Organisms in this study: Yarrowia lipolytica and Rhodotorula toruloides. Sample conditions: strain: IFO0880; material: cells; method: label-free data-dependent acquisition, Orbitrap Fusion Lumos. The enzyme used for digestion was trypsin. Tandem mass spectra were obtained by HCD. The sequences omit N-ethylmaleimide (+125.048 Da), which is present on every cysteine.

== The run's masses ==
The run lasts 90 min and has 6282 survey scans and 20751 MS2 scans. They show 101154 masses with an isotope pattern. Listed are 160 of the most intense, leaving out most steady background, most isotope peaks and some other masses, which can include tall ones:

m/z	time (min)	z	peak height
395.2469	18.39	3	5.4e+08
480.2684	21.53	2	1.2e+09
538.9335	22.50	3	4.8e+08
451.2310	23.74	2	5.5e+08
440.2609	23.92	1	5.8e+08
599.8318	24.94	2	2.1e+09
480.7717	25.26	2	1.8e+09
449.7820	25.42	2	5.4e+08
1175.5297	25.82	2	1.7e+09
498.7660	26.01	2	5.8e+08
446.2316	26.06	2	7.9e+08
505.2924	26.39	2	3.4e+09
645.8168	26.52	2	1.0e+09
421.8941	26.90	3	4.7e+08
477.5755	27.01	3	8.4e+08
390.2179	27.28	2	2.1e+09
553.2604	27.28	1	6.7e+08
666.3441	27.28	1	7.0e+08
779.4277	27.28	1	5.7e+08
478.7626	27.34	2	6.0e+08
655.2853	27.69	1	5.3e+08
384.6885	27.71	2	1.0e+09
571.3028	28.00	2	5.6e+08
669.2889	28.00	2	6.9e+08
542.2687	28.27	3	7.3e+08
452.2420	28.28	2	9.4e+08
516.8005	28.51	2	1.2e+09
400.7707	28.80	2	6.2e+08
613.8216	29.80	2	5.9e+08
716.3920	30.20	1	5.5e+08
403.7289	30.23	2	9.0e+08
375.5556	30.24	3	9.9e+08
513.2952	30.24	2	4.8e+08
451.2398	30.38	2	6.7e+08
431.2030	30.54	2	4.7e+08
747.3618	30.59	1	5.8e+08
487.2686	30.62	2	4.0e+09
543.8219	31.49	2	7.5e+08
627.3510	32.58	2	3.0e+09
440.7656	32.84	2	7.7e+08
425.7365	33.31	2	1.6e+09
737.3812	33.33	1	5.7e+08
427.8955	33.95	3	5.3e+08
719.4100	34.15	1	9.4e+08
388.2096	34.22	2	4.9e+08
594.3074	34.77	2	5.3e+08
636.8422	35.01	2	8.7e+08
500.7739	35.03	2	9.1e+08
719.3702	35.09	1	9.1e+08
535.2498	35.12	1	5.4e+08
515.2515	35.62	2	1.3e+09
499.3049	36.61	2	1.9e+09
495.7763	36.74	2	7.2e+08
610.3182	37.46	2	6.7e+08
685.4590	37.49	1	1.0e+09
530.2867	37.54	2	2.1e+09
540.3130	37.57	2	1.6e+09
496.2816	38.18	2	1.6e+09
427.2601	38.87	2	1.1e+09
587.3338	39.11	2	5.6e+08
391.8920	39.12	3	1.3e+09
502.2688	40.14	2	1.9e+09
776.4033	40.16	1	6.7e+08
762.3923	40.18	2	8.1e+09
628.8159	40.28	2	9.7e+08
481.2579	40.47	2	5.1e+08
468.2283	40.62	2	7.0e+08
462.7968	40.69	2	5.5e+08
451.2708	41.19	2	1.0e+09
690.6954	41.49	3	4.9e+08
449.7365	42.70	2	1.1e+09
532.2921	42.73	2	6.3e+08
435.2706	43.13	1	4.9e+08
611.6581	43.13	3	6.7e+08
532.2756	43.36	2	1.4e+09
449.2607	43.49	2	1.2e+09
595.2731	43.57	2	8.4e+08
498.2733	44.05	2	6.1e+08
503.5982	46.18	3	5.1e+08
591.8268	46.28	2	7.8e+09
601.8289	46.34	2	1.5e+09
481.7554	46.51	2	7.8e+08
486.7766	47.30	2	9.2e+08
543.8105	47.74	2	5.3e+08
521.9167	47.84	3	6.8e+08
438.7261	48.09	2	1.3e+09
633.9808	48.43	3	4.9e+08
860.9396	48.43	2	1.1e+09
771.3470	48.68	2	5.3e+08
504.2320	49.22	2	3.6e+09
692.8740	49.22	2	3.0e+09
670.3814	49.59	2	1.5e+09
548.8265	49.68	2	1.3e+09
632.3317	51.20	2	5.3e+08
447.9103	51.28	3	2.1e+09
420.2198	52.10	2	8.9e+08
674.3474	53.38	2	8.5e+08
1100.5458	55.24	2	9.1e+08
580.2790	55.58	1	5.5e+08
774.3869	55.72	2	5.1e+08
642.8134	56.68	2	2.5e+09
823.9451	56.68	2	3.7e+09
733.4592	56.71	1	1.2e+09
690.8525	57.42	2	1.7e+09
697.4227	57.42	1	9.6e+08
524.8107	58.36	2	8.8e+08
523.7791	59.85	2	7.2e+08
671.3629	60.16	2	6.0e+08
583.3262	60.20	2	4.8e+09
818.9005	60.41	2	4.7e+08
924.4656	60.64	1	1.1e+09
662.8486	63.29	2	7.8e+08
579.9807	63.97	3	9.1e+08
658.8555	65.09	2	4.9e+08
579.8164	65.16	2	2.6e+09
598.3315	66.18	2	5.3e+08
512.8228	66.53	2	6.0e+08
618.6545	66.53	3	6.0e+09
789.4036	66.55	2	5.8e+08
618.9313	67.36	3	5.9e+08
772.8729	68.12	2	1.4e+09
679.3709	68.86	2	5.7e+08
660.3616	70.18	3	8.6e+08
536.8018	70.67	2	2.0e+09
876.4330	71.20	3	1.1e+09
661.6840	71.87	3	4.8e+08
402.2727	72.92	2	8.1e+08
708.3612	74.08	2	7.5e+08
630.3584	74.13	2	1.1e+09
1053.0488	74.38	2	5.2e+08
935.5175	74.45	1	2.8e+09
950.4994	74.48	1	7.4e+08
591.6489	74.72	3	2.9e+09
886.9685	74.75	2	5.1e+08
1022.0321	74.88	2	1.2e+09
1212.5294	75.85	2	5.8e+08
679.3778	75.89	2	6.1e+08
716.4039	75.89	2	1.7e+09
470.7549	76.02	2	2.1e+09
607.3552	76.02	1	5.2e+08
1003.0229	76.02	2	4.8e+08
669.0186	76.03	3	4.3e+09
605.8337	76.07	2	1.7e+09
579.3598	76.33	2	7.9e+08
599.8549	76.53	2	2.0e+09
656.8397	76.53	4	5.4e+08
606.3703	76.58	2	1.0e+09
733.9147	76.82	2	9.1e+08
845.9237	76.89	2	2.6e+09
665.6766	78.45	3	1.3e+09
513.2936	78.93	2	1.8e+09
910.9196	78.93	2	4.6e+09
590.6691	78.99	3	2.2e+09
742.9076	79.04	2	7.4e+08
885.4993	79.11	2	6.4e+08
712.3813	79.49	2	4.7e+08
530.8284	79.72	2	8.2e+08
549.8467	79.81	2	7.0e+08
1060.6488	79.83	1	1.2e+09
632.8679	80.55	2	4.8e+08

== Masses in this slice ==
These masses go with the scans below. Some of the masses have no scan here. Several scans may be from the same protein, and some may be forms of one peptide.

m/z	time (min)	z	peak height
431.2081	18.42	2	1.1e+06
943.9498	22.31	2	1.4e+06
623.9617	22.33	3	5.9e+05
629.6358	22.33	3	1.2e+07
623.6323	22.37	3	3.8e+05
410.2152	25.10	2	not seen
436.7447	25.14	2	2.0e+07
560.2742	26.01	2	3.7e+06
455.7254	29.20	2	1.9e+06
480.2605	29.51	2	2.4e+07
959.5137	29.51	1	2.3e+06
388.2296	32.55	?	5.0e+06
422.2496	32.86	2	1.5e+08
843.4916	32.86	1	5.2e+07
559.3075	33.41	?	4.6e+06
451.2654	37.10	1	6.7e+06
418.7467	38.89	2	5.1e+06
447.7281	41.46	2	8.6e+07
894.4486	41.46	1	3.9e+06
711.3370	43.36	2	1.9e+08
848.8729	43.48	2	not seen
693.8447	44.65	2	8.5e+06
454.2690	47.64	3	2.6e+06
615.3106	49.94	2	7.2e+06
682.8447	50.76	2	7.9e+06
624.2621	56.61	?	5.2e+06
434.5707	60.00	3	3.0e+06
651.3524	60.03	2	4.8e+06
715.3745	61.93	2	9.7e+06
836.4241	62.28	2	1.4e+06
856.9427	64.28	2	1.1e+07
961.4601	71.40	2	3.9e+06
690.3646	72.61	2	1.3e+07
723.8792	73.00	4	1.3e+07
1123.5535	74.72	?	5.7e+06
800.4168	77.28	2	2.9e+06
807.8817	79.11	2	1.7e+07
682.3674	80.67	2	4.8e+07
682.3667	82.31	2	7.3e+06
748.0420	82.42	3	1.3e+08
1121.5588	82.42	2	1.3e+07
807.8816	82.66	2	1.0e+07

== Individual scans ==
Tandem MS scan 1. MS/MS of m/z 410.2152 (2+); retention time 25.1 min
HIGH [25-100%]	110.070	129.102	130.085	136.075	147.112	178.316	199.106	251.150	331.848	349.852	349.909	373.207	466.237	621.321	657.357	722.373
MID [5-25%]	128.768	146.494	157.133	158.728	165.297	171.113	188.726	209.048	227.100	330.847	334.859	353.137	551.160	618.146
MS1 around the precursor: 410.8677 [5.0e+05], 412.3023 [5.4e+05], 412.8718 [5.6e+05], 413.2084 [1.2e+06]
Peptide call: PTFTPEK
ID confidence: highly likely, 90%
Close rivals: n/a
Explained peaks:
- 147.112: y1
- 373.207: y3
- 621.321: y5
- 722.373: y6
- 199.106: b2
- 129.102: y1-H2O
- 130.085: y1-NH3
- 171.113: a2

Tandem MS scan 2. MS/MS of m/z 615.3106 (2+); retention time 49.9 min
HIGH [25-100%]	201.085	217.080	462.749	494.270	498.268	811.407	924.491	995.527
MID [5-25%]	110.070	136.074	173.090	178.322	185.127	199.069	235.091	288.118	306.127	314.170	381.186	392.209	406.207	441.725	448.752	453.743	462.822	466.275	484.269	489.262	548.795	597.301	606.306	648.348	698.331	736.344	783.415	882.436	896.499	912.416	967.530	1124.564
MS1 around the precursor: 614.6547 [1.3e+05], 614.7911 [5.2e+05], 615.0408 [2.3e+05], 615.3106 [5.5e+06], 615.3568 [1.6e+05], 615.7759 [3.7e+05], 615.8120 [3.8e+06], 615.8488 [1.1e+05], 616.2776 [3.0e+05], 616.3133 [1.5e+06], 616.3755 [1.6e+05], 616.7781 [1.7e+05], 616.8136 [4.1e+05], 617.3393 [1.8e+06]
Peptide call: TAAHLPGYLAES
ID confidence: almost certain, 99%
Close rivals: n/a
Explained peaks:
- 235.091: y2
- 306.127: y3
- 736.344: y7
- 173.090: b2
- 381.186: b4
- 494.270: b5
- 648.348: b7
- 811.407: b8
- 406.207: b8^2
- 924.491: b9
- 462.749: b9^2
- 995.527: b10
- 498.268: b10^2
- 1124.564: b11
- 217.080: y2-H2O
- 288.118: y3-H2O
- 453.743: b9-H2O^2
- 489.262: b10-H2O^2
- 466.275: a5
- 783.415: a8
- 896.499: a9
- 967.530: a10
- 606.306: parent-H2O^2
- 185.127: int. LA
- 201.085: int. AE
- 314.170: int. LAE
- 110.070: imm H
- 136.074: imm Y

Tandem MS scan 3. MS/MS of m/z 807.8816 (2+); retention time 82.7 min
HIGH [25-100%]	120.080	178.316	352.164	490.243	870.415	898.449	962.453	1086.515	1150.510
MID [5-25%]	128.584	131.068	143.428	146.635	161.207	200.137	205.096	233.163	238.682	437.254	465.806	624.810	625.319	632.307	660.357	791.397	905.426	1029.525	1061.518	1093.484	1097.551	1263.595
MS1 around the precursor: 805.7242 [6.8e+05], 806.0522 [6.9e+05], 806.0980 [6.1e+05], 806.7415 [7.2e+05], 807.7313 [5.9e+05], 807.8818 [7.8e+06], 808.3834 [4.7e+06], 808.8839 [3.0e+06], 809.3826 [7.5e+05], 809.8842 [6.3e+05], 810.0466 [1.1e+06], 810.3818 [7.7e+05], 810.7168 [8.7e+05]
Peptide call: FGFIGMGNMGLPM[+15.9949]AR
ID confidence: almost certain, 99%
Close rivals: n/a
Explained peaks:
- 490.243: y4
- 660.357: y6
- 791.397: y7
- 905.426: y8
- 962.453: y9
- 1093.484: y10
- 1150.510: y11
- 1263.595: y12
- 632.307: y12^2
- 205.096: b2
- 352.164: b3
- 898.449: y9-CH4SO
- 1086.515: y11-CH4SO
- 120.080: imm F

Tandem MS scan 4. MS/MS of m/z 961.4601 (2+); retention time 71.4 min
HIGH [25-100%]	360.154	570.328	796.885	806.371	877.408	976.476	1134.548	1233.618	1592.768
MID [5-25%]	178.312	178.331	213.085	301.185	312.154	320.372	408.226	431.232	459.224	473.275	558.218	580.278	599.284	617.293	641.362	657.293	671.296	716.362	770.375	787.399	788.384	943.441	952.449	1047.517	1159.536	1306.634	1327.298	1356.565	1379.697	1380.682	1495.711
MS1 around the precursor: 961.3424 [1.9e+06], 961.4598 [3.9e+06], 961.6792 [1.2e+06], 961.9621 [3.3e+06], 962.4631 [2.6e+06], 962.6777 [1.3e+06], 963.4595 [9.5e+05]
Peptide call: LSEPDFVSAVAPEGDFNK
ID confidence: almost certain, 99%
Close rivals: n/a
Explained peaks:
- 408.226: y3
- 580.278: y5
- 806.371: y7
- 877.408: y8
- 976.476: y9
- 1047.517: y10
- 1134.548: y11
- 1233.618: y12
- 1380.682: y13
- 1495.711: y14
- 1592.768: y15
- 796.885: y15^2
- 788.384: b7
- 312.154: b3-H2O
- 770.375: b7-H2O
- 360.154: int. PDF
- 459.224: int. PDFV
- 617.293: int. PDFVSA

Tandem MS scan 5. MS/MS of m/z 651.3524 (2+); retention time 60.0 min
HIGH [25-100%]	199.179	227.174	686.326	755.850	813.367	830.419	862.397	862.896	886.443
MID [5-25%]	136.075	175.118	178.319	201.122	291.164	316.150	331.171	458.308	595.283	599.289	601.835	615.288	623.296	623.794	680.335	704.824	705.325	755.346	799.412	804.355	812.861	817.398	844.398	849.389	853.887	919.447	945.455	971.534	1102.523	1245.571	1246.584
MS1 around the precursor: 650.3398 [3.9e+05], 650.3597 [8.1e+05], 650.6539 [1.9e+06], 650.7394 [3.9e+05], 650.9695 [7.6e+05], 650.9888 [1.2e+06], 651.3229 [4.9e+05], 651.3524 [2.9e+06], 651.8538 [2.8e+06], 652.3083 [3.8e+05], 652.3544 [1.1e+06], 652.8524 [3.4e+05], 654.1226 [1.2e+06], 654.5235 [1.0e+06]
Peptide call: SSRPGMLDILGR
ID confidence: highly likely, 90%
Close rivals: n/a
Explained peaks:
- 175.118: y1
- 458.308: y4
- 971.534: y9
- 331.171: b3
- 844.398: b8
Probable second peptide in the scan: IIVDTYGGWGAHGGGAFSGK [z=3] - b2 227.174, y3 291.164, y8 680.335, y9 817.398, y11 945.455, y14 1245.571

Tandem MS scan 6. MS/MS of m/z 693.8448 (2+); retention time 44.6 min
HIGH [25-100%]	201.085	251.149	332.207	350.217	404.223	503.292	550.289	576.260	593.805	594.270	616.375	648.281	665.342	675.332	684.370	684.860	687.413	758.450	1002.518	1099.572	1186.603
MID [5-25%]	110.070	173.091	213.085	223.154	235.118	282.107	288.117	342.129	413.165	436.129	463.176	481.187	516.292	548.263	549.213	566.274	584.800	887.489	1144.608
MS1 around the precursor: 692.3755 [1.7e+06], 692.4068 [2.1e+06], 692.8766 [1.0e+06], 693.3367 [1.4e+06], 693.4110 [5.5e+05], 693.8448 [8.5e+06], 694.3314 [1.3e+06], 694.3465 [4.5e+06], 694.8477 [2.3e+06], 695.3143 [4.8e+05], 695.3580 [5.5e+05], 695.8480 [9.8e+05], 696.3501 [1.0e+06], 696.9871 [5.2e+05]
Peptide call: AESPDEAALVSAAR
ID confidence: almost certain, 99%
Close rivals: n/a
Explained peaks:
- 404.223: y4
- 503.292: y5
- 616.375: y6
- 687.413: y7
- 758.450: y8
- 887.489: y9
- 1002.518: y10
- 1099.572: y11
- 550.289: y11^2
- 1186.603: y12
- 593.805: y12^2
- 201.085: b2
- 288.117: b3
- 584.800: y12-H2O^2
- 173.091: a2
- 213.085: int. PD
- 342.129: int. PDE
- 413.165: int. PDEA

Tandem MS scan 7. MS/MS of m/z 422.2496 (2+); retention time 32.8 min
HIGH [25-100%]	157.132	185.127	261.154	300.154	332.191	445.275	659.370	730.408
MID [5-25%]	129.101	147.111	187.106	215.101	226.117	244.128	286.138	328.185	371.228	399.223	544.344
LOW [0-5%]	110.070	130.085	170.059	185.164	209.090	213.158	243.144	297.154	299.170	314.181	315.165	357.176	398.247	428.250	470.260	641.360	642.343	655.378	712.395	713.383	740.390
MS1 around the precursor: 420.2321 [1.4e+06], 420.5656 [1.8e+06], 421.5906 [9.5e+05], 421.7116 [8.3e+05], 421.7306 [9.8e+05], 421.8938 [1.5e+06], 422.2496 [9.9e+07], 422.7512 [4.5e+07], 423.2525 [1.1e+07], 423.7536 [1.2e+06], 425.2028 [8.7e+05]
Peptide call: LADVIANK
ID confidence: almost certain, 99%
Close rivals: n/a
Explained peaks:
- 147.111: y1
- 261.154: y2
- 332.191: y3
- 445.275: y4
- 544.344: y5
- 659.370: y6
- 730.408: y7
- 185.127: b2
- 300.154: b3
- 399.223: b4
- 129.101: y1-H2O
- 130.085: y1-NH3
- 243.144: y2-H2O
- 244.128: y2-NH3
- 314.181: y3-H2O
- 315.165: y3-NH3
- 428.250: y4-NH3
- 641.360: y6-H2O
- 642.343: y6-NH3
- 712.395: y7-H2O
- 713.383: y7-NH3
- 157.132: a2
- 371.228: a4
- 185.164: int. VI-CO
- 187.106: int. DV-CO
- 213.158: int. VI
- 215.101: int. DV
- 286.138: int. ADV
- 299.170: int. IAN
- 328.185: int. DVI

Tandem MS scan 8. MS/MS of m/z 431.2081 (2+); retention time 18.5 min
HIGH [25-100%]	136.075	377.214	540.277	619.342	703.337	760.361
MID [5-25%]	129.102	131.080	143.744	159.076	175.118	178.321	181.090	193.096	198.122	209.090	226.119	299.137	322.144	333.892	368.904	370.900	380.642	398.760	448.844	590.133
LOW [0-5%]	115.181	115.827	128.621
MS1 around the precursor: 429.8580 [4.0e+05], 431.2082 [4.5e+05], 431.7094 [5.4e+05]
Peptide call: TGYYTTR
ID confidence: almost certain, 99%
Close rivals: n/a
Explained peaks:
- 175.118: y1
- 377.214: y3
- 540.277: y4
- 703.337: y5
- 760.361: y6
- 159.076: b2
- 322.144: b3
- 131.080: a2
- 136.075: imm Y

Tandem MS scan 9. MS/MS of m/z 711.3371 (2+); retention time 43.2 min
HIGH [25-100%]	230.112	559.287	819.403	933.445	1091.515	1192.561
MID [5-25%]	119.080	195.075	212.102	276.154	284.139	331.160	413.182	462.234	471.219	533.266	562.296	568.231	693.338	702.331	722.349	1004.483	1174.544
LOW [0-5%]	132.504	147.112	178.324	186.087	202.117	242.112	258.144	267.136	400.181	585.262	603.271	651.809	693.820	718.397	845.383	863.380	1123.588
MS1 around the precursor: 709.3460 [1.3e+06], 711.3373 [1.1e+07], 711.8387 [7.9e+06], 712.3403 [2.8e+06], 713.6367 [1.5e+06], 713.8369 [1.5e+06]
Peptide call: TQTSANPYPWEK
ID confidence: almost certain, 99%
Close rivals: n/a
Explained peaks:
- 147.112: y1
- 276.154: y2
- 462.234: y3
- 559.287: y4
- 722.349: y5
- 819.403: y6
- 933.445: y7
- 1004.483: y8
- 1091.515: y9
- 1192.561: y10
- 230.112: b2
- 331.160: b3
- 603.271: b6
- 863.380: b8
- 258.144: y2-H2O
- 1174.544: y10-H2O
- 651.809: y11-H2O^2
- 212.102: b2-H2O
- 400.181: b4-H2O
- 471.219: b5-H2O
- 585.262: b6-H2O
- 845.383: b8-H2O
- 202.117: a2
- 702.331: parent-H2O^2
- 186.087: int. AN
- 284.139: int. PW
- 413.182: int. PWE

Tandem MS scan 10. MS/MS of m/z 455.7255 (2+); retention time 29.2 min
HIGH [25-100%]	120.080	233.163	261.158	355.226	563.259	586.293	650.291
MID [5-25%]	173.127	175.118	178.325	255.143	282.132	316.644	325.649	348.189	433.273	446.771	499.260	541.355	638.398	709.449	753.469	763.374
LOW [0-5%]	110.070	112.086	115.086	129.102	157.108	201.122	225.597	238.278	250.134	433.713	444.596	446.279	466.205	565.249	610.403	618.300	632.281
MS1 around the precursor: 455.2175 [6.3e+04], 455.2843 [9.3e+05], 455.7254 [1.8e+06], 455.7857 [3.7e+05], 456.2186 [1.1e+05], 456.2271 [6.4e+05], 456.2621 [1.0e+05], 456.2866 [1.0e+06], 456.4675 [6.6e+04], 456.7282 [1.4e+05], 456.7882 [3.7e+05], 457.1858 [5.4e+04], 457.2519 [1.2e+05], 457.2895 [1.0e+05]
Peptide call: FLSPSM[+15.9949]GR
ID confidence: almost certain, 99%
Close rivals: n/a
Explained peaks:
- 175.118: y1
- 466.205: y4
- 563.259: y5
- 282.132: y5^2
- 650.291: y6
- 325.649: y6^2
- 763.374: y7
- 261.158: b2
- 348.189: b3
- 157.108: y1-H2O
- 499.260: y5-CH4SO
- 250.134: y5-CH4SO^2
- 586.293: y6-CH4SO
- 632.281: y6-H2O
- 316.644: y6-H2O^2
- 233.163: a2
- 173.127: int. LS-CO
- 201.122: int. LS
- 112.086: imm R-NH3
- 120.080: imm F

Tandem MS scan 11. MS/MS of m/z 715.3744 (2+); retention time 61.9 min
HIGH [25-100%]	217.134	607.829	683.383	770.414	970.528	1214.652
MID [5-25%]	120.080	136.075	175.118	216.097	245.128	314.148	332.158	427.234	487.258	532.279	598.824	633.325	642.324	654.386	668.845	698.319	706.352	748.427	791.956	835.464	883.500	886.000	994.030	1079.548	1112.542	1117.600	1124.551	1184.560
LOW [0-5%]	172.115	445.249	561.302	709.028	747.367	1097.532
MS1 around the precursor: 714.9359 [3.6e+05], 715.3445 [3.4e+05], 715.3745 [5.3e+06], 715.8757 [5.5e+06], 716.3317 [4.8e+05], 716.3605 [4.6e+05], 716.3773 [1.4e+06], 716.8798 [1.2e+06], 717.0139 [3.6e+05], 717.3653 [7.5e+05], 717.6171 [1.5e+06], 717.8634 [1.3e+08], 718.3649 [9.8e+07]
Peptide call: TNPFSLSPVGSPAR
ID confidence: almost certain, 99%
Close rivals: n/a
Explained peaks:
- 175.118: y1
- 487.258: y5
- 683.383: y7
- 770.414: y8
- 883.500: y9
- 970.528: y10
- 1117.600: y11
- 1214.652: y12
- 607.829: y12^2
- 216.097: b2
- 747.367: b7
- 598.824: y12-H2O^2
- 642.324: b6-H2O
- 217.134: int. PF-CO
- 245.128: int. PF
- 314.148: int. PFS-H2O
- 332.158: int. PFS
- 532.279: int. PFSLS
- 120.080: imm F

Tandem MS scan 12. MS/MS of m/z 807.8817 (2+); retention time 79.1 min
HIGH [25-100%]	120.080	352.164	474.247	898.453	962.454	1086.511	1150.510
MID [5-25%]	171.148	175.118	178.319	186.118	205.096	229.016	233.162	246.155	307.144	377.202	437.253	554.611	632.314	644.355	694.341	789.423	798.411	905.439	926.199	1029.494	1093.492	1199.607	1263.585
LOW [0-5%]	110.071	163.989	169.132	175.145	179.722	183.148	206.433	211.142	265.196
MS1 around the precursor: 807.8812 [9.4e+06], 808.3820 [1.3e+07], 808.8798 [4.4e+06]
The same precursor as scan 3, but 4 min earlier. A modification may sit on another residue here, which would move the fragments between the two sites. The peaks in common include that scan's b2, b3, y8, y9, y10, y11 and y12.
Peptide call: FGFIGMGNM[+15.9949]GLPMAR
ID confidence: almost certain, 99%
Close rivals: n/a
Explained peaks:
- 175.118: y1
- 246.155: y2
- 377.202: y3
- 474.247: y4
- 644.355: y6
- 905.439: y8
- 962.454: y9
- 1093.492: y10
- 1150.510: y11
- 1263.585: y12
- 205.096: b2
- 352.164: b3
- 898.453: y9-CH4SO
- 1029.494: y10-CH4SO
- 1086.511: y11-CH4SO
- 183.148: int. LP-CO
- 211.142: int. LP
- 120.080: imm F

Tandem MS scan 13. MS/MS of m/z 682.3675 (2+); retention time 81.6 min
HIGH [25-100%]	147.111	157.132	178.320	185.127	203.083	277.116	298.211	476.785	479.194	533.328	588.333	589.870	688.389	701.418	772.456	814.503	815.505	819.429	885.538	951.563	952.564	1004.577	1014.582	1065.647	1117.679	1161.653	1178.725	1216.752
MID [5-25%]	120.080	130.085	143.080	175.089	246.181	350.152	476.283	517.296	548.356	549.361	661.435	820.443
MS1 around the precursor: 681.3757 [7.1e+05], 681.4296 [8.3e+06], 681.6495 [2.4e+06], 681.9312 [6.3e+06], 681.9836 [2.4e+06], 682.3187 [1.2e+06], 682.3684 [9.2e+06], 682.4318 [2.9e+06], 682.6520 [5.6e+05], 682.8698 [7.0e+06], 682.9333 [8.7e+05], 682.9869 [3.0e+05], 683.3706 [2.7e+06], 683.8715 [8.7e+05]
Peptide call: MAFEIALAAAEVK
ID confidence: almost certain, 99%
Close rivals: n/a
Explained peaks:
- 147.111: y1
- 246.181: y2
- 517.296: y5
- 588.333: y6
- 701.418: y7
- 772.456: y8
- 885.538: y9
- 1014.582: y10
- 1161.653: y11
- 203.083: b2
- 350.152: b3
- 479.194: b4
- 130.085: y1-NH3
- 175.089: a2
- 120.080: imm F
Probable second peptide in the scan: AIILHLVENLVK [z=2] - b2 185.127, b3 298.211, b5 548.356, b6 661.435, y7 814.503, y8 951.563

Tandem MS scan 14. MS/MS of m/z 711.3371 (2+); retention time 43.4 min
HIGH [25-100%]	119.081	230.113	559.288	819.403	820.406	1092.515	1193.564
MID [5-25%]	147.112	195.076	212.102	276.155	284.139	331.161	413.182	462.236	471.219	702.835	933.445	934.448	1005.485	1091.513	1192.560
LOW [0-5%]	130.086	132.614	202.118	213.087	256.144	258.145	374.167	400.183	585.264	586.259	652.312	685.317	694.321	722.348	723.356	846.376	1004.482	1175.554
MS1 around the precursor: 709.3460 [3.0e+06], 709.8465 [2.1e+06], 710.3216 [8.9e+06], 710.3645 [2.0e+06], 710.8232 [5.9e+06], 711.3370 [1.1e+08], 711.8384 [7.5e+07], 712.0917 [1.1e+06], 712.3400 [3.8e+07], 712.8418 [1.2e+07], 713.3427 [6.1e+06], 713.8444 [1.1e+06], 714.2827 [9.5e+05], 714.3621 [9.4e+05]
Same precursor as scan 9 and at about the same time. Recurring here: that scan's y3, y4, y5, y6, y7, y8, y9 and y10.
Peptide call: TQTSANPYPWEK
ID confidence: almost certain, 99%
Close rivals: n/a
Explained peaks:
- 147.112: y1
- 276.155: y2
- 462.236: y3
- 559.288: y4
- 722.348: y5
- 819.403: y6
- 933.445: y7
- 1004.482: y8
- 1091.513: y9
- 1192.560: y10
- 230.113: b2
- 331.161: b3
- 130.086: y1-NH3
- 258.145: y2-H2O
- 212.102: b2-H2O
- 213.087: b2-NH3
- 400.183: b4-H2O
- 471.219: b5-H2O
- 585.264: b6-H2O
- 202.118: a2
- 256.144: int. PW-CO
- 284.139: int. PW
- 374.167: int. TSAN
- 413.182: int. PWE

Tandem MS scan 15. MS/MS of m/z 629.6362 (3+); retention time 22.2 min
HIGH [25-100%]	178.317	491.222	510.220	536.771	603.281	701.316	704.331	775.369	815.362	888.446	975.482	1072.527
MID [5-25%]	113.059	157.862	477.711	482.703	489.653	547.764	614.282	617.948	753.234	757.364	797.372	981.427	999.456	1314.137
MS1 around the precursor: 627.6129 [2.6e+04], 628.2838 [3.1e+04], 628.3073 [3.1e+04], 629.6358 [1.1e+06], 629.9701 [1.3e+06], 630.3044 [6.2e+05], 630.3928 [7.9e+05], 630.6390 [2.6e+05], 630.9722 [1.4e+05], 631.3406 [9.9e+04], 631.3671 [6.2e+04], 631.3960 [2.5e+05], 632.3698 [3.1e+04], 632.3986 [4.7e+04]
Peptide call: RDPSSASNPSLATNDQAR
ID confidence: highly likely, 90%
Close rivals: n/a
Explained peaks:
- 603.281: y5
- 704.331: y6
- 775.369: y7
- 888.446: y8
- 975.482: y9
- 1072.527: y10
- 536.771: y10^2
- 614.282: b6
- 701.316: b7
- 815.362: b8
- 999.456: b10
- 757.364: y7-H2O
- 981.427: b10-H2O
- 491.222: b10-H2O^2
- 547.764: b11-H2O^2

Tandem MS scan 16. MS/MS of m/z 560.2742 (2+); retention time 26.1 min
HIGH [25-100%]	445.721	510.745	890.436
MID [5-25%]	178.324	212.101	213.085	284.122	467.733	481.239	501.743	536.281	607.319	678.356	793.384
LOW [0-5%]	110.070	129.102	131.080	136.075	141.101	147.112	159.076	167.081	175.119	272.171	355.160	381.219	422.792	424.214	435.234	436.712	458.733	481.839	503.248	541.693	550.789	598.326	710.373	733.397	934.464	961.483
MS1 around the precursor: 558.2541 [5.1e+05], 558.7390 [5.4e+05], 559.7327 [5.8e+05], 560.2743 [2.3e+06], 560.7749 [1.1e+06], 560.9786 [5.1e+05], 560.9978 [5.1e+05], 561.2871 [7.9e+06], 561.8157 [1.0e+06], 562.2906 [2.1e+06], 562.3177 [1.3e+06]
Peptide call: ASAPDAATYPR
ID confidence: almost certain, 99%
Close rivals: n/a
Explained peaks:
- 175.119: y1
- 272.171: y2
- 435.234: y3
- 536.281: y4
- 607.319: y5
- 678.356: y6
- 793.384: y7
- 890.436: y8
- 445.721: y8^2
- 481.239: y9^2
- 159.076: b2
- 436.712: y8-H2O^2
- 212.101: b3-H2O
- 131.080: a2
- 213.085: int. PD
- 284.122: int. APD
- 355.160: int. APDA
- 136.075: imm Y

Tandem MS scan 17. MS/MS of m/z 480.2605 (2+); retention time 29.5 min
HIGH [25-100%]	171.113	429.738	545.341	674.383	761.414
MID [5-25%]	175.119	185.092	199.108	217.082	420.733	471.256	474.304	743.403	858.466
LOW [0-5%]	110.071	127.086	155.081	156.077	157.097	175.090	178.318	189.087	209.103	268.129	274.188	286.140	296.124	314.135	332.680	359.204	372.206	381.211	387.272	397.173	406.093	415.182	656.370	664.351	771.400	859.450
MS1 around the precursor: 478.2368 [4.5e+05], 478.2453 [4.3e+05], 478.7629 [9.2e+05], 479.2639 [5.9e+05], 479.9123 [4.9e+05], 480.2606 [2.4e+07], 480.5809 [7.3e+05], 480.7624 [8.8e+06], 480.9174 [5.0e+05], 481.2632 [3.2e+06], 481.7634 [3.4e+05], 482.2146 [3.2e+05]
Peptide call: TPSEASIVR
ID confidence: almost certain, 99%
Close rivals: n/a
Explained peaks:
- 175.119: y1
- 274.188: y2
- 387.272: y3
- 474.304: y4
- 545.341: y5
- 674.383: y6
- 761.414: y7
- 381.211: y7^2
- 858.466: y8
- 429.738: y8^2
- 199.108: b2
- 286.140: b3
- 415.182: b4
- 656.370: y6-H2O
- 743.403: y7-H2O
- 372.206: y7-H2O^2
- 420.733: y8-H2O^2
- 268.129: b3-H2O
- 397.173: b4-H2O
- 171.113: a2
- 471.256: parent-H2O^2
- 157.097: int. PS-CO
- 185.092: int. PS
- 189.087: int. SE-CO
- 217.082: int. SE
- 296.124: int. PSE-H2O
- 314.135: int. PSE

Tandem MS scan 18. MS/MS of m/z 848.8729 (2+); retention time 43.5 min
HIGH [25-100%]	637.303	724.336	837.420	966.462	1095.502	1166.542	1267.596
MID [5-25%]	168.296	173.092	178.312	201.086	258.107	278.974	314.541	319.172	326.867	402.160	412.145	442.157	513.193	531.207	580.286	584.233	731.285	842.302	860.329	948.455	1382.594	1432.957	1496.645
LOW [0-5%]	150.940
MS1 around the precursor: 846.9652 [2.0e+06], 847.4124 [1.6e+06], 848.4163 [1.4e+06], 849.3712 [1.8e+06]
Peptide call: AEGGDTAEELSGGGFGSR
ID confidence: almost certain, 99%
Close rivals: n/a
Explained peaks:
- 319.172: y3
- 580.286: y6
- 637.303: y7
- 724.336: y8
- 837.420: y9
- 966.462: y10
- 1095.502: y11
- 1166.542: y12
- 1267.596: y13
- 1496.645: y16
- 201.086: b2
- 258.107: b3
- 531.207: b6
- 731.285: b8
- 860.329: b9
- 948.455: y10-H2O
- 412.145: b5-H2O
- 513.193: b6-H2O
- 584.233: b7-H2O
- 842.302: b9-H2O
- 173.092: a2

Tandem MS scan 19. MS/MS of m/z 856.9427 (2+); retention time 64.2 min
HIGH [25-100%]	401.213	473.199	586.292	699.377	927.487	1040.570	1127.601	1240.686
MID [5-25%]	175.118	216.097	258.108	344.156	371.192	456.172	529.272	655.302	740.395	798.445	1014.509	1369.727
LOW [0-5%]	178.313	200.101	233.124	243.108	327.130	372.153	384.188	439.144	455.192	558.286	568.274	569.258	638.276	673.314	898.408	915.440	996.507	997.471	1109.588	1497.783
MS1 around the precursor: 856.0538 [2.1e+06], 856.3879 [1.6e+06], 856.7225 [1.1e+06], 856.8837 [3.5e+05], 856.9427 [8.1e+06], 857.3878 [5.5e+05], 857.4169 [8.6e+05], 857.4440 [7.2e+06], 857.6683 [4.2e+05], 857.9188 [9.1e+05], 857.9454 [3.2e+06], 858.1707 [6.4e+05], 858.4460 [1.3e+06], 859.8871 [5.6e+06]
Peptide call: TNQEISLEVLGQPER
ID confidence: about even, 50%
Close rivals: TNQELSLEVLGQPER (about even, 50%)
Mass alone cannot separate the I and L versions.
Explained peaks, taking the likeliest candidate:
- 175.118: y1
- 401.213: y3
- 529.272: y4
- 699.377: y6
- 798.445: y7
- 927.487: y8
- 1040.570: y9
- 1240.686: y11
- 1369.727: y12
- 1497.783: y13
- 216.097: b2
- 344.156: b3
- 473.199: b4
- 673.314: b6
- 915.440: b8
- 1014.509: b9
- 1127.601: b10
- 384.188: y3-NH3
- 740.395: y13-H2O^2
- 327.130: b3-NH3
- 455.192: b4-H2O
- 456.172: b4-NH3
- 568.274: b5-H2O
- 569.258: b5-NH3
- 655.302: b6-H2O
- 898.408: b8-NH3
- 996.507: b9-H2O
- 1109.588: b10-H2O
- 243.108: int. NQ
- 258.108: int. QE
- 371.192: int. QEI
- 372.153: int. NQE

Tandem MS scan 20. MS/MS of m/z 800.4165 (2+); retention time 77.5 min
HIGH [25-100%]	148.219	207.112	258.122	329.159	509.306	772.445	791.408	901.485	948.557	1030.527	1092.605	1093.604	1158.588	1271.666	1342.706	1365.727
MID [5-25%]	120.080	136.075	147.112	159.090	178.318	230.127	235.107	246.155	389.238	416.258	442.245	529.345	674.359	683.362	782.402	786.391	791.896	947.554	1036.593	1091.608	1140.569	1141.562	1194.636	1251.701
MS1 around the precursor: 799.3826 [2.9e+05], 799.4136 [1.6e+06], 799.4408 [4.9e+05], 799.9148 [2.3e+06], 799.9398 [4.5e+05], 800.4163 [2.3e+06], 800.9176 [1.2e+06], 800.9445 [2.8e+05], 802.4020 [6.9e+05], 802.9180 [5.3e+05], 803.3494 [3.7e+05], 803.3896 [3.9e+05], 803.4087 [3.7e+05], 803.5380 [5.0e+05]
Peptide call: WAAIQEEGWLAVAR
ID confidence: almost certain, 99%
Close rivals: n/a
Explained peaks:
- 246.155: y2
- 416.258: y4
- 529.345: y5
- 772.445: y7
- 901.485: y8
- 1030.527: y9
- 1158.588: y10
- 1271.666: y11
- 1342.706: y12
- 258.122: b2
- 329.159: b3
- 442.245: b4
- 1140.569: y10-H2O
- 1141.562: y10-NH3
- 230.127: a2
- 791.408: parent-H2O^2
- 791.896: parent-NH3^2
- 159.090: imm W

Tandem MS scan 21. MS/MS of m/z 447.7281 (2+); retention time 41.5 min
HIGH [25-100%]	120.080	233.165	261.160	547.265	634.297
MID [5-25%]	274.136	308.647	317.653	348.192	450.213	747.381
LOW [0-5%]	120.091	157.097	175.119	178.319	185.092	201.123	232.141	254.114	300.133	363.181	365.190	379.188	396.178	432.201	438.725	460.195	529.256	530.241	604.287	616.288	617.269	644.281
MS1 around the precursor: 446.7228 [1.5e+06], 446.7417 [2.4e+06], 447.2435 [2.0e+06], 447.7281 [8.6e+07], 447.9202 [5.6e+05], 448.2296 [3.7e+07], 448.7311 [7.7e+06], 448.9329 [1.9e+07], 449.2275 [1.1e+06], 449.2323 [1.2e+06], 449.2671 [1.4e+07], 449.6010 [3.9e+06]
Against scan 10, this peptide measures about 15.99 Da lighter. The peaks in common include scan 10's b2, b3 and y1. Moved by the same mass, divided by the ion's charge: scan 10's y4 to 450.213, y5 to 547.265, y5^2 to 274.136, y6 to 634.297, y6^2 to 317.653.
Peptide call: FLSPSMGR
ID confidence: almost certain, 99%
Close rivals: n/a
Explained peaks:
- 175.119: y1
- 232.141: y2
- 363.181: y3
- 450.213: y4
- 547.265: y5
- 274.136: y5^2
- 634.297: y6
- 317.653: y6^2
- 747.381: y7
- 261.160: b2
- 348.192: b3
- 432.201: y4-H2O
- 529.256: y5-H2O
- 530.241: y5-NH3
- 616.288: y6-H2O
- 617.269: y6-NH3
- 308.647: y6-H2O^2
- 365.190: y7-H2O^2
- 233.165: a2
- 438.725: parent-H2O^2
- 157.097: int. SP-CO
- 185.092: int. SP
- 201.123: int. LS
- 120.080: imm F

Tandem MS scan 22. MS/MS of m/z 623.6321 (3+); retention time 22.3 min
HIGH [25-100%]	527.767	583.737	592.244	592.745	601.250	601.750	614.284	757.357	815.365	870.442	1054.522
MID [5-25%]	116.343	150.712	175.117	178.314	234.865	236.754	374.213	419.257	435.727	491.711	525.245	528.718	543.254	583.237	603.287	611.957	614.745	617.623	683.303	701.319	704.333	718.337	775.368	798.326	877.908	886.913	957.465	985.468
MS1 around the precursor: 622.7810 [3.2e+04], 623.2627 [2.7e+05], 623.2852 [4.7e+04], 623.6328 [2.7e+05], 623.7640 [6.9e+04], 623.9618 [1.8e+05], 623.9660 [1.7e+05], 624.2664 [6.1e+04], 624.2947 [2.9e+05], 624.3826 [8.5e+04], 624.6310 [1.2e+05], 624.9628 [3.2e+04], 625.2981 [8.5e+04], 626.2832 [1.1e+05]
Peptide call: unknown

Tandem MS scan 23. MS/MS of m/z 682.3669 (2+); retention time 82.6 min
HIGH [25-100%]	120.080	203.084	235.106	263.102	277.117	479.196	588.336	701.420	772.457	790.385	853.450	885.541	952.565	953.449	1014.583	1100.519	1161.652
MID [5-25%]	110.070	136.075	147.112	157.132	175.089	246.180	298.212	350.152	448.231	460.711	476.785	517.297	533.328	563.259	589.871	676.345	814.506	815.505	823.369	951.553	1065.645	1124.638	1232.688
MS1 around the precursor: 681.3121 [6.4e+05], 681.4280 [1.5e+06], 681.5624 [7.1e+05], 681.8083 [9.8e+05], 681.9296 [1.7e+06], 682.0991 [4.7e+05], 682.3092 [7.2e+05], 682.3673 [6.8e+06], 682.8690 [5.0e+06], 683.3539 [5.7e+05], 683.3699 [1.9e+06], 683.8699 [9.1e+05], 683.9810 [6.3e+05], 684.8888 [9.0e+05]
The same precursor as scan 13. Recurring here: scan 13's y2, y5, y6, y7, y8, y9, y10 and y11.
Peptide call: MAFEIALAAAEVK
ID confidence: almost certain, 99%
Close rivals: n/a
Explained peaks:
- 147.112: y1
- 246.180: y2
- 517.297: y5
- 588.336: y6
- 701.420: y7
- 772.457: y8
- 885.541: y9
- 1014.583: y10
- 1161.652: y11
- 1232.688: y12
- 203.084: b2
- 350.152: b3
- 479.196: b4
- 175.089: a2
- 277.117: int. FE
- 298.212: int. IAL
- 120.080: imm F

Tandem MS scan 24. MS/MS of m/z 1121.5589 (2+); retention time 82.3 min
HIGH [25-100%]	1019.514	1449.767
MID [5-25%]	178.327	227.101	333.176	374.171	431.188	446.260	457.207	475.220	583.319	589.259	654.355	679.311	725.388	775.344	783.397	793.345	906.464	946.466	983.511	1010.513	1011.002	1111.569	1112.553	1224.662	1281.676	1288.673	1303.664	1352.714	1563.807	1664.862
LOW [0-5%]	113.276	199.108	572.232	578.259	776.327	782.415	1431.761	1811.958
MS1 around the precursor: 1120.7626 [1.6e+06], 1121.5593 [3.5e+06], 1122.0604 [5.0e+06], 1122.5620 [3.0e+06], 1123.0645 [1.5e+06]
Peptide call: GFPEFTNPAGLQSLEAHLADK
ID confidence: almost certain, 99%
Close rivals: n/a
Explained peaks:
- 333.176: y3
- 446.260: y4
- 583.319: y5
- 654.355: y6
- 783.397: y7
- 983.511: y9
- 1111.569: y10
- 1224.662: y11
- 1281.676: y12
- 1352.714: y13
- 1449.767: y14
- 725.388: y14^2
- 1563.807: y15
- 782.415: y15^2
- 1664.862: y16
- 906.464: y17^2
- 1019.514: y19^2
- 431.188: b4
- 578.259: b5
- 679.311: b6
- 793.345: b7
- 1431.761: y14-H2O
- 1010.513: y19-H2O^2
- 1011.002: y19-NH3^2
- 775.344: b7-H2O
- 776.327: b7-NH3
- 946.466: b18-H2O^2
- 1112.553: parent-H2O^2
- 199.108: int. PE-CO
- 227.101: int. PE
- 374.171: int. FPE
- 475.220: int. PEFT
- 589.259: int. PEFTN

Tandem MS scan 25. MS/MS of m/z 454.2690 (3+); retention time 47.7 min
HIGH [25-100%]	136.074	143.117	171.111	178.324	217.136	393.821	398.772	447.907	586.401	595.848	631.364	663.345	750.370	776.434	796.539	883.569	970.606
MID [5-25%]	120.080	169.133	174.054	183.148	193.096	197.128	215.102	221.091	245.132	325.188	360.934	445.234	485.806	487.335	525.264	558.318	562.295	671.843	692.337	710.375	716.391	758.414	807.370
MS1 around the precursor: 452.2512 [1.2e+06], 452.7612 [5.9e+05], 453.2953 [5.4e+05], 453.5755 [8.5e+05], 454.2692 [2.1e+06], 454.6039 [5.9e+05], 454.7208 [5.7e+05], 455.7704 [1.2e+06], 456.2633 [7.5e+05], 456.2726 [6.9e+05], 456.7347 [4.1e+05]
Peptide call: VAGYSSPIVALRK
ID confidence: almost certain, 99%
Close rivals: n/a
Explained peaks:
- 487.335: y4
- 586.401: y5
- 796.539: y7
- 398.772: y7^2
- 883.569: y8
- 970.606: y9
- 485.806: y9^2
- 595.848: y11^2
- 631.364: y12^2
- 171.111: b2
- 143.117: a2
- 193.096: int. GY-CO
- 221.091: int. GY
- 136.074: imm Y

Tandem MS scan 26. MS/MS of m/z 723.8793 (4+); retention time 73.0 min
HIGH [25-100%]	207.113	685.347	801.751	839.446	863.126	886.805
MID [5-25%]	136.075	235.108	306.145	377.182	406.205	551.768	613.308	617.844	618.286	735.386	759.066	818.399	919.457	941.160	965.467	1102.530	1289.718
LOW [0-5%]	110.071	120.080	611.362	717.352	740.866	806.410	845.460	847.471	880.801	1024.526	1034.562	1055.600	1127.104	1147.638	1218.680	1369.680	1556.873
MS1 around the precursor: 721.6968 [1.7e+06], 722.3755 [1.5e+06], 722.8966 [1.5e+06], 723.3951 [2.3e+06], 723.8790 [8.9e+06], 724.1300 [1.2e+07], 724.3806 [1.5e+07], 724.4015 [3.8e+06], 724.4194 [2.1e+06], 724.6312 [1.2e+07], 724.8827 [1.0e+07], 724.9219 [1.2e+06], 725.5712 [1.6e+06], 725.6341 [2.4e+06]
Peptide call: AYAAIQARPLPEIEPGIHFTVPDGSSR
ID confidence: almost certain, 99%
Close rivals: n/a
Explained peaks:
- 406.205: y4
- 618.286: y6
- 717.352: y7
- 818.399: y8
- 965.467: y9
- 1102.530: y10
- 551.768: y10^2
- 1369.680: y13
- 685.347: y13^2
- 806.410: y15^2
- 919.457: y17^2
- 613.308: y17^3
- 1024.526: y19^2
- 735.386: y20^3
- 801.751: y22^3
- 863.126: y24^3
- 886.805: y25^3
- 941.160: y26^3
- 235.108: b2
- 306.145: b3
- 377.182: b4
- 845.460: b8
- 1055.600: b10
- 839.446: b16^2
- 740.866: y14-H2O^2
- 207.113: a2
- 110.071: imm H
- 120.080: imm F
- 136.075: imm Y

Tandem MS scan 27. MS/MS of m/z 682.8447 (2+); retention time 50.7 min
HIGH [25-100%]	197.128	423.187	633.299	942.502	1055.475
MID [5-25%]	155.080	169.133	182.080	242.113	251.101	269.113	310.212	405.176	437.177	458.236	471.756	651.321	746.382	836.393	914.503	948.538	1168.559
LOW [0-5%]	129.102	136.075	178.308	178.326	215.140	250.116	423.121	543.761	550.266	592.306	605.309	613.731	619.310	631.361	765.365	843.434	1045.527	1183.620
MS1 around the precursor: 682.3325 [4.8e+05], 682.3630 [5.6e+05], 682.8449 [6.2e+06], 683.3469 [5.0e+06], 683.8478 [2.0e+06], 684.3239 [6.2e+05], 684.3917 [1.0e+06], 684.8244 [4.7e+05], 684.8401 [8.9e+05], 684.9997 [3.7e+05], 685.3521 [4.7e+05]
Peptide call: PVIPSHDPVPGSY
ID confidence: almost certain, 99%
Close rivals: n/a
Explained peaks:
- 182.080: y1
- 269.113: y2
- 423.187: y4
- 619.310: y6
- 1055.475: y10
- 1168.559: y11
- 197.128: b2
- 310.212: b3
- 631.361: b6
- 746.382: b7
- 843.434: b8
- 942.502: b9
- 471.756: b9^2
- 1183.620: b12
- 592.306: b12^2
- 251.101: y2-H2O
- 405.176: y4-H2O
- 169.133: a2
- 914.503: a9
- 155.080: int. PG
- 242.113: int. PGS
- 437.177: int. PSHD
- 633.299: int. PSHDPV
- 136.075: imm Y

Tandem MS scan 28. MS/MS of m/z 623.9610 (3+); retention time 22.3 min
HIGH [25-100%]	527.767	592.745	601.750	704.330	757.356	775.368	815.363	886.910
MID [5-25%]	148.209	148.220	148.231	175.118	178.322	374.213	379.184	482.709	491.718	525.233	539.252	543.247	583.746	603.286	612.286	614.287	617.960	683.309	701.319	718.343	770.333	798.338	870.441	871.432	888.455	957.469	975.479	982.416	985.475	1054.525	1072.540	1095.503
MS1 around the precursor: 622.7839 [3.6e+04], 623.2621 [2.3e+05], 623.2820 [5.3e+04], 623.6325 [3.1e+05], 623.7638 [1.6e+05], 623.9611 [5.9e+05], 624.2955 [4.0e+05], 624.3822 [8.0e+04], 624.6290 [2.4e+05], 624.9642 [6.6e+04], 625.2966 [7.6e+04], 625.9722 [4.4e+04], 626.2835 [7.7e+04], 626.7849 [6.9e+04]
Compared with scan 15, the neutral mass is about 17.03 Da lighter. Recurring here: that scan's b6, b7, y5, y6, y7, y8, y9 and y10. Shifted by that mass: that scan's b8 to 798.338, b10 to 982.416.
Peptide call: RDPSSASN[-17.0265]PSLATNDQAR
ID confidence: more likely than not, 75%
Close rivals: n/a
Explained peaks:
- 175.118: y1
- 374.213: y3
- 603.286: y5
- 704.330: y6
- 775.368: y7
- 888.455: y8
- 975.479: y9
- 1072.540: y10
- 543.247: b5
- 614.287: b6
- 701.319: b7
- 798.338: b8
- 982.416: b10
- 491.718: b10^2
- 1095.503: b11
- 757.356: y7-H2O
- 379.184: y7-H2O^2
- 870.441: y8-H2O
- 871.432: y8-NH3
- 957.469: y9-H2O
- 1054.525: y10-H2O
- 527.767: y10-H2O^2
- 525.233: b5-H2O
- 683.309: b7-H2O
- 482.709: b10-H2O^2
- 539.252: b11-H2O^2
- 617.960: parent-H2O^3

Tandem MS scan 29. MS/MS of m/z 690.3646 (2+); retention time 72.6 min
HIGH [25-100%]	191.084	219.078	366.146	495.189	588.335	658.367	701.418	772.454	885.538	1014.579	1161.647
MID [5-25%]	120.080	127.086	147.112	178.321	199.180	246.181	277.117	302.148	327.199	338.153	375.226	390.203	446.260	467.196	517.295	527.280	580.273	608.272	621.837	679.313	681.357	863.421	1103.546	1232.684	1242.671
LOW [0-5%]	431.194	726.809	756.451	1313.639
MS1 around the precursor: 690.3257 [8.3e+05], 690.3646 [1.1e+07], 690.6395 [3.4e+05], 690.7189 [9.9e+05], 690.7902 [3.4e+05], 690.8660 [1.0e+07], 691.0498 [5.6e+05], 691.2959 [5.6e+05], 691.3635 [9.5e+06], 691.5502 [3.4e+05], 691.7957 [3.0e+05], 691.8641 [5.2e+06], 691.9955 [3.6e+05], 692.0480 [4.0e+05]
Relative to scan 13, the neutral mass is about 15.99 Da heavier. Shared peaks include that scan's y2, y5, y6, y7, y8, y9, y10 and y11. Shifted by that mass: scan 13's b2 to 219.078, b3 to 366.146, b4 to 495.189.
Peptide call: M[+15.9949]AFEIALAAAEVK
ID confidence: almost certain, 99%
Close rivals: n/a
Explained peaks:
- 147.112: y1
- 246.181: y2
- 375.226: y3
- 446.260: y4
- 517.295: y5
- 588.335: y6
- 701.418: y7
- 772.454: y8
- 885.538: y9
- 1014.579: y10
- 1161.647: y11
- 1232.684: y12
- 219.078: b2
- 366.146: b3
- 495.189: b4
- 608.272: b5
- 679.313: b6
- 863.421: b8
- 302.148: b3-CH4SO
- 431.194: b4-CH4SO
- 191.084: a2
- 338.153: a3
- 467.196: a4
- 580.273: a5
- 658.367: parent-CH4SO^2
- 681.357: parent-H2O^2
- 277.117: int. FE
- 327.199: int. ALAA
- 390.203: int. FEI
- 120.080: imm F

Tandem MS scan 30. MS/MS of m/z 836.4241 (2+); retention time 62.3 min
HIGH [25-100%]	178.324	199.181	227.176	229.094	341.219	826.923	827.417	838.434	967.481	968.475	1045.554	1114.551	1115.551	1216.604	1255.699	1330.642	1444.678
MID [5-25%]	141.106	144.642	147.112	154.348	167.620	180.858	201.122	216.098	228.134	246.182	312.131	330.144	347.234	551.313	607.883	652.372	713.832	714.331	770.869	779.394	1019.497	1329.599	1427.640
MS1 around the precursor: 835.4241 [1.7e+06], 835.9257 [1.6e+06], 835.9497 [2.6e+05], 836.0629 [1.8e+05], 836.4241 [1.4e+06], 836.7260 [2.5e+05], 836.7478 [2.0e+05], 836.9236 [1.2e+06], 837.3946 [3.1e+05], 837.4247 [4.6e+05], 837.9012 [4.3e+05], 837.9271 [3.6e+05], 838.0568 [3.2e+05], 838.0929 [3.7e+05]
Peptide call: ILNN[+0.9840]TFEGETGFTVK isolated at M+1
ID confidence: more likely than not, 80%
Close rivals: ILNNTFEGETGFTVK isolated at M+2 (less likely, 5%)
A deamidated peptide is hard to tell from a heavier isotope of the unmodified one.
Explained peaks, taking the likeliest candidate:
- 147.112: y1
- 246.182: y2
- 347.234: y3
- 551.313: y5
- 652.372: y6
- 838.434: y8
- 967.481: y9
- 1114.551: y10
- 1330.642: y12
- 1444.678: y13
- 779.394: y14^2
- 227.176: b2
- 341.219: b3
- 1427.640: y13-NH3
- 713.832: y13-H2O^2
- 714.331: y13-NH3^2
- 770.869: y14-NH3^2
- 199.181: a2
- 826.923: parent-H2O^2
- 827.417: parent-NH3^2
- 228.134: int. LN
- 1115.551: y10+i

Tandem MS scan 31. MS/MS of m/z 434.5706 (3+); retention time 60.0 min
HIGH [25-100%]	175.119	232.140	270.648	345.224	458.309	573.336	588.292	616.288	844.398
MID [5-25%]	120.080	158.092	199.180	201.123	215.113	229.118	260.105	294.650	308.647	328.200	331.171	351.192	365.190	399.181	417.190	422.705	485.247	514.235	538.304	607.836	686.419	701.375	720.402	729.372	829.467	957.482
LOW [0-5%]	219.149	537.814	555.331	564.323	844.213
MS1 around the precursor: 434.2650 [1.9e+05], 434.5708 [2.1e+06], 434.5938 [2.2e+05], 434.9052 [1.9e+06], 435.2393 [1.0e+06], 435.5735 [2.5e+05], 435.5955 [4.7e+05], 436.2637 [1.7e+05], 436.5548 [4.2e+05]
The same neutral mass as scan 5, in a different charge state and at about the same time. Recurring here: scan 5's b3, b8, y1 and y4.
Peptide call: SSRPGMLDILGR
ID confidence: almost certain, 99%
Close rivals: n/a
Explained peaks:
- 175.119: y1
- 232.140: y2
- 345.224: y3
- 458.309: y4
- 573.336: y5
- 686.419: y6
- 564.323: y10^2
- 607.836: y11^2
- 331.171: b3
- 485.247: b5
- 616.288: b6
- 308.647: b6^2
- 729.372: b7
- 365.190: b7^2
- 844.398: b8
- 422.705: b8^2
- 957.482: b9
- 158.092: y1-NH3
- 215.113: y2-NH3
- 328.200: y3-NH3
- 588.292: a6
- 701.375: a7
- 201.123: int. LD-CO
- 229.118: int. LD
- 514.235: int. PGMLD

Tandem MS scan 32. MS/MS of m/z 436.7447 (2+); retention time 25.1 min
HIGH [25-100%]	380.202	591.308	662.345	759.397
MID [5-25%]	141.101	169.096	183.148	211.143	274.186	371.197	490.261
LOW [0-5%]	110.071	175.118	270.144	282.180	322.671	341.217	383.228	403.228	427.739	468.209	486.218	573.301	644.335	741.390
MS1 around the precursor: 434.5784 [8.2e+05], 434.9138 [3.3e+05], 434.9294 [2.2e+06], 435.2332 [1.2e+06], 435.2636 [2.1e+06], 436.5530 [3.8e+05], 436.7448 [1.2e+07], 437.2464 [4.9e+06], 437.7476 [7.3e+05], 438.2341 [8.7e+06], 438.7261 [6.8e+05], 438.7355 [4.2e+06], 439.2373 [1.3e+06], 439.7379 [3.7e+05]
Peptide call: LPATSEVR
ID confidence: almost certain, 99%
Close rivals: n/a
Explained peaks:
- 175.118: y1
- 274.186: y2
- 403.228: y3
- 490.261: y4
- 591.308: y5
- 662.345: y6
- 759.397: y7
- 380.202: y7^2
- 211.143: b2
- 282.180: b3
- 383.228: b4
- 573.301: y5-H2O
- 644.335: y6-H2O
- 322.671: y6-H2O^2
- 741.390: y7-H2O
- 371.197: y7-H2O^2
- 183.148: a2
- 427.739: parent-H2O^2
- 141.101: int. PA-CO
- 169.096: int. PA
- 270.144: int. PAT
- 486.218: int. PATSE

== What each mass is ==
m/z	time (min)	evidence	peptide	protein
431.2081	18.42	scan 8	TGYYTTR	Endoplasmic reticulum junction formation protein lunapark (A0A0K3C8D3)
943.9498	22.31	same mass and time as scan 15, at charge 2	RDPSSASNPSLATNDQAR	Endoplasmic reticulum junction formation protein lunapark (A0A0K3C8D3)
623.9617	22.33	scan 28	RDPSSASN[-17.0265]PSLATNDQAR (uncertain)	Endoplasmic reticulum junction formation protein lunapark (A0A0K3C8D3), if the peptide is right
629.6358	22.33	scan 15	RDPSSASNPSLATNDQAR	Endoplasmic reticulum junction formation protein lunapark (A0A0K3C8D3)
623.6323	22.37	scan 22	unknown	-
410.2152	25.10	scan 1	PTFTPEK	NAD(P)-binding protein (A0A2T0A4L0)
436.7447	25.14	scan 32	LPATSEVR	FGENESH: predicted gene_5.623 protein (A0A0K3CF63)
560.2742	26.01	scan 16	ASAPDAATYPR	Elongation factor 1-beta (A0A0K3CLT6)
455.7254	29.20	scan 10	FLSPSM[+15.9949]GR	NAD(P)-binding protein (A0A2T0A4L0)
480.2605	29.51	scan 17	TPSEASIVR	R3H domain-containing protein (A0A2T0ACB9)
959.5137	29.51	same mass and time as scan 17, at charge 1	TPSEASIVR	R3H domain-containing protein (A0A2T0ACB9)
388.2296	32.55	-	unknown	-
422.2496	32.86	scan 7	LADVIANK	Proteophosphoglycan ppg4 (A0A0K3CK00)
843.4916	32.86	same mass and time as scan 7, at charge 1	LADVIANK	Proteophosphoglycan ppg4 (A0A0K3CK00)
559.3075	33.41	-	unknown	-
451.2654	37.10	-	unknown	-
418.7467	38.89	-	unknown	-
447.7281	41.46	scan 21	FLSPSMGR	NAD(P)-binding protein (A0A2T0A4L0)
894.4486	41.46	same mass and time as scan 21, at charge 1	FLSPSMGR	NAD(P)-binding protein (A0A2T0A4L0)
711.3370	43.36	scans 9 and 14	TQTSANPYPWEK	Proteophosphoglycan ppg4 (A0A0K3CK00)
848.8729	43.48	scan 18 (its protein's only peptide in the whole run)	AEGGDTAEELSGGGFGSR	Uncharacterized protein (A0A2T0AGF1) (rests on one peptide)
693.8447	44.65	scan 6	AESPDEAALVSAAR	P-type phospholipid transporter (A0A0K3CL41)
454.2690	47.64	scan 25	VAGYSSPIVALRK	BY PROTMAP: gi|472586130|gb|EMS23658.1| homoisocitrate dehydrogenase [Rhodosporidium toruloides NP11] gi|647397786|emb|CDR41047.1| RHTO0S05e11166g1_1 [Rhodosporidium toruloides] (A0A0K3CNQ1)
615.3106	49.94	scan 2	TAAHLPGYLAES	Proteophosphoglycan ppg4 (A0A0K3CK00)
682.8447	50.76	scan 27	PVIPSHDPVPGSY	Cryptic loci regulator 2 N-terminal domain-containing protein (A0A0K3CAM8)
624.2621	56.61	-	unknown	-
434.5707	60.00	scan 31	SSRPGMLDILGR	FGENESH: predicted gene_5.623 protein (A0A0K3CF63)
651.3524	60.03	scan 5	SSRPGMLDILGR	FGENESH: predicted gene_5.623 protein (A0A0K3CF63)
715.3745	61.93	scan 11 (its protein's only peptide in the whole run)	TNPFSLSPVGSPAR	cAMP phosphodiesterases class-II-domain containing protein (A0A2T0ACA9) (rests on one peptide)
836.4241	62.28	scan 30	ILNN[+0.9840]TFEGETGFTVK isolated at M+1 (uncertain)	NAD(P)-binding protein (A0A2T0A4L0)
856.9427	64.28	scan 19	TNQEISLEVLGQPER (I or L uncertain)	P-type phospholipid transporter (A0A0K3CL41)
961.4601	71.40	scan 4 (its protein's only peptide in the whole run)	LSEPDFVSAVAPEGDFNK	Mitochondrial aspartate-glutamate transporter AGC1 (A0A0K3CJZ1) (rests on one peptide)
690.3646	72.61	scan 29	M[+15.9949]AFEIALAAAEVK	BY PROTMAP: gi|472586130|gb|EMS23658.1| homoisocitrate dehydrogenase [Rhodosporidium toruloides NP11] gi|647397786|emb|CDR41047.1| RHTO0S05e11166g1_1 [Rhodosporidium toruloides] (A0A0K3CNQ1)
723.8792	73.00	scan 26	AYAAIQARPLPEIEPGIHFTVPDGSSR	Cryptic loci regulator 2 N-terminal domain-containing protein (A0A0K3CAM8)
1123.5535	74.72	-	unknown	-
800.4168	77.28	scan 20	WAAIQEEGWLAVAR	Cryptic loci regulator 2 N-terminal domain-containing protein (A0A0K3CAM8)
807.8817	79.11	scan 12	FGFIGMGNM[+15.9949]GLPMAR	NAD(P)-binding protein (A0A2T0A4L0)
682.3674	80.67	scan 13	MAFEIALAAAEVK	BY PROTMAP: gi|472586130|gb|EMS23658.1| homoisocitrate dehydrogenase [Rhodosporidium toruloides NP11] gi|647397786|emb|CDR41047.1| RHTO0S05e11166g1_1 [Rhodosporidium toruloides] (A0A0K3CNQ1)
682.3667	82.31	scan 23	MAFEIALAAAEVK	BY PROTMAP: gi|472586130|gb|EMS23658.1| homoisocitrate dehydrogenase [Rhodosporidium toruloides NP11] gi|647397786|emb|CDR41047.1| RHTO0S05e11166g1_1 [Rhodosporidium toruloides] (A0A0K3CNQ1)
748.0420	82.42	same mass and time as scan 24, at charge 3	GFPEFTNPAGLQSLEAHLADK	Elongation factor 1-beta (A0A0K3CLT6)
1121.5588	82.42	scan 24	GFPEFTNPAGLQSLEAHLADK	Elongation factor 1-beta (A0A0K3CLT6)
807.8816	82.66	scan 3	FGFIGMGNMGLPM[+15.9949]AR	NAD(P)-binding protein (A0A2T0A4L0)

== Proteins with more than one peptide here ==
- Scans 1, 3, 10, 12, 21 and 30: 4 peptides of NAD(P)-binding protein (AAT19DRAFT_15698, A0A2T0A4L0). These scans cover residues 2-23, 162-169 and 236-250 of its 347 residues.
- Scans 2, 7, 9 and 14: 3 peptides of Proteophosphoglycan ppg4 (FGENESH: predicted gene_12.35, A0A0K3CK00). These scans cover residues 76-83, 147-158 and 347-358 of its 449 residues.
- Scans 5, 31 and 32: 2 peptides of FGENESH: predicted gene_5.623 protein (FGENESH: predicted gene_5.623, A0A0K3CF63). These scans cover residues 1178-1185 and 1310-1321 of its 1682 residues.
- Scans 6 and 19: 2 peptides of P-type phospholipid transporter (FGENESH: predicted gene_10.105, A0A0K3CL41). These scans cover residues 859-872 and 882-896 of its 1858 residues.
- Scans 8 and 15: 2 peptides of Endoplasmic reticulum junction formation protein lunapark (FGENESH: predicted gene_2.153, A0A0K3C8D3). These scans cover residues 130-136 and 302-319 of its 418 residues. Scan 28 may belong here too.
- Scans 13, 23, 25 and 29: 2 peptides of BY PROTMAP: gi|472586130|gb|EMS23658.1| homoisocitrate dehydrogenase [Rhodosporidium toruloides NP11] gi|647397786|emb|CDR41047.1| RHTO0S05e11166g1_1 [Rhodosporidium toruloides] (FGENESH: predicted gene_12.323, A0A0K3CNQ1). These scans cover residues 90-102 and 169-181 of its 363 residues.
- Scans 16 and 24: 2 peptides of Elongation factor 1-beta (FGENESH: predicted gene_11.260, A0A0K3CLT6). These scans cover residues 2-22 and 42-52 of its 222 residues.
- Scans 20, 26 and 27: 3 peptides of Cryptic loci regulator 2 N-terminal domain-containing protein (FGENESH: predicted gene_3.245, A0A0K3CAM8). These scans cover residues 2-14, 481-494 and 505-531 of its 816 residues.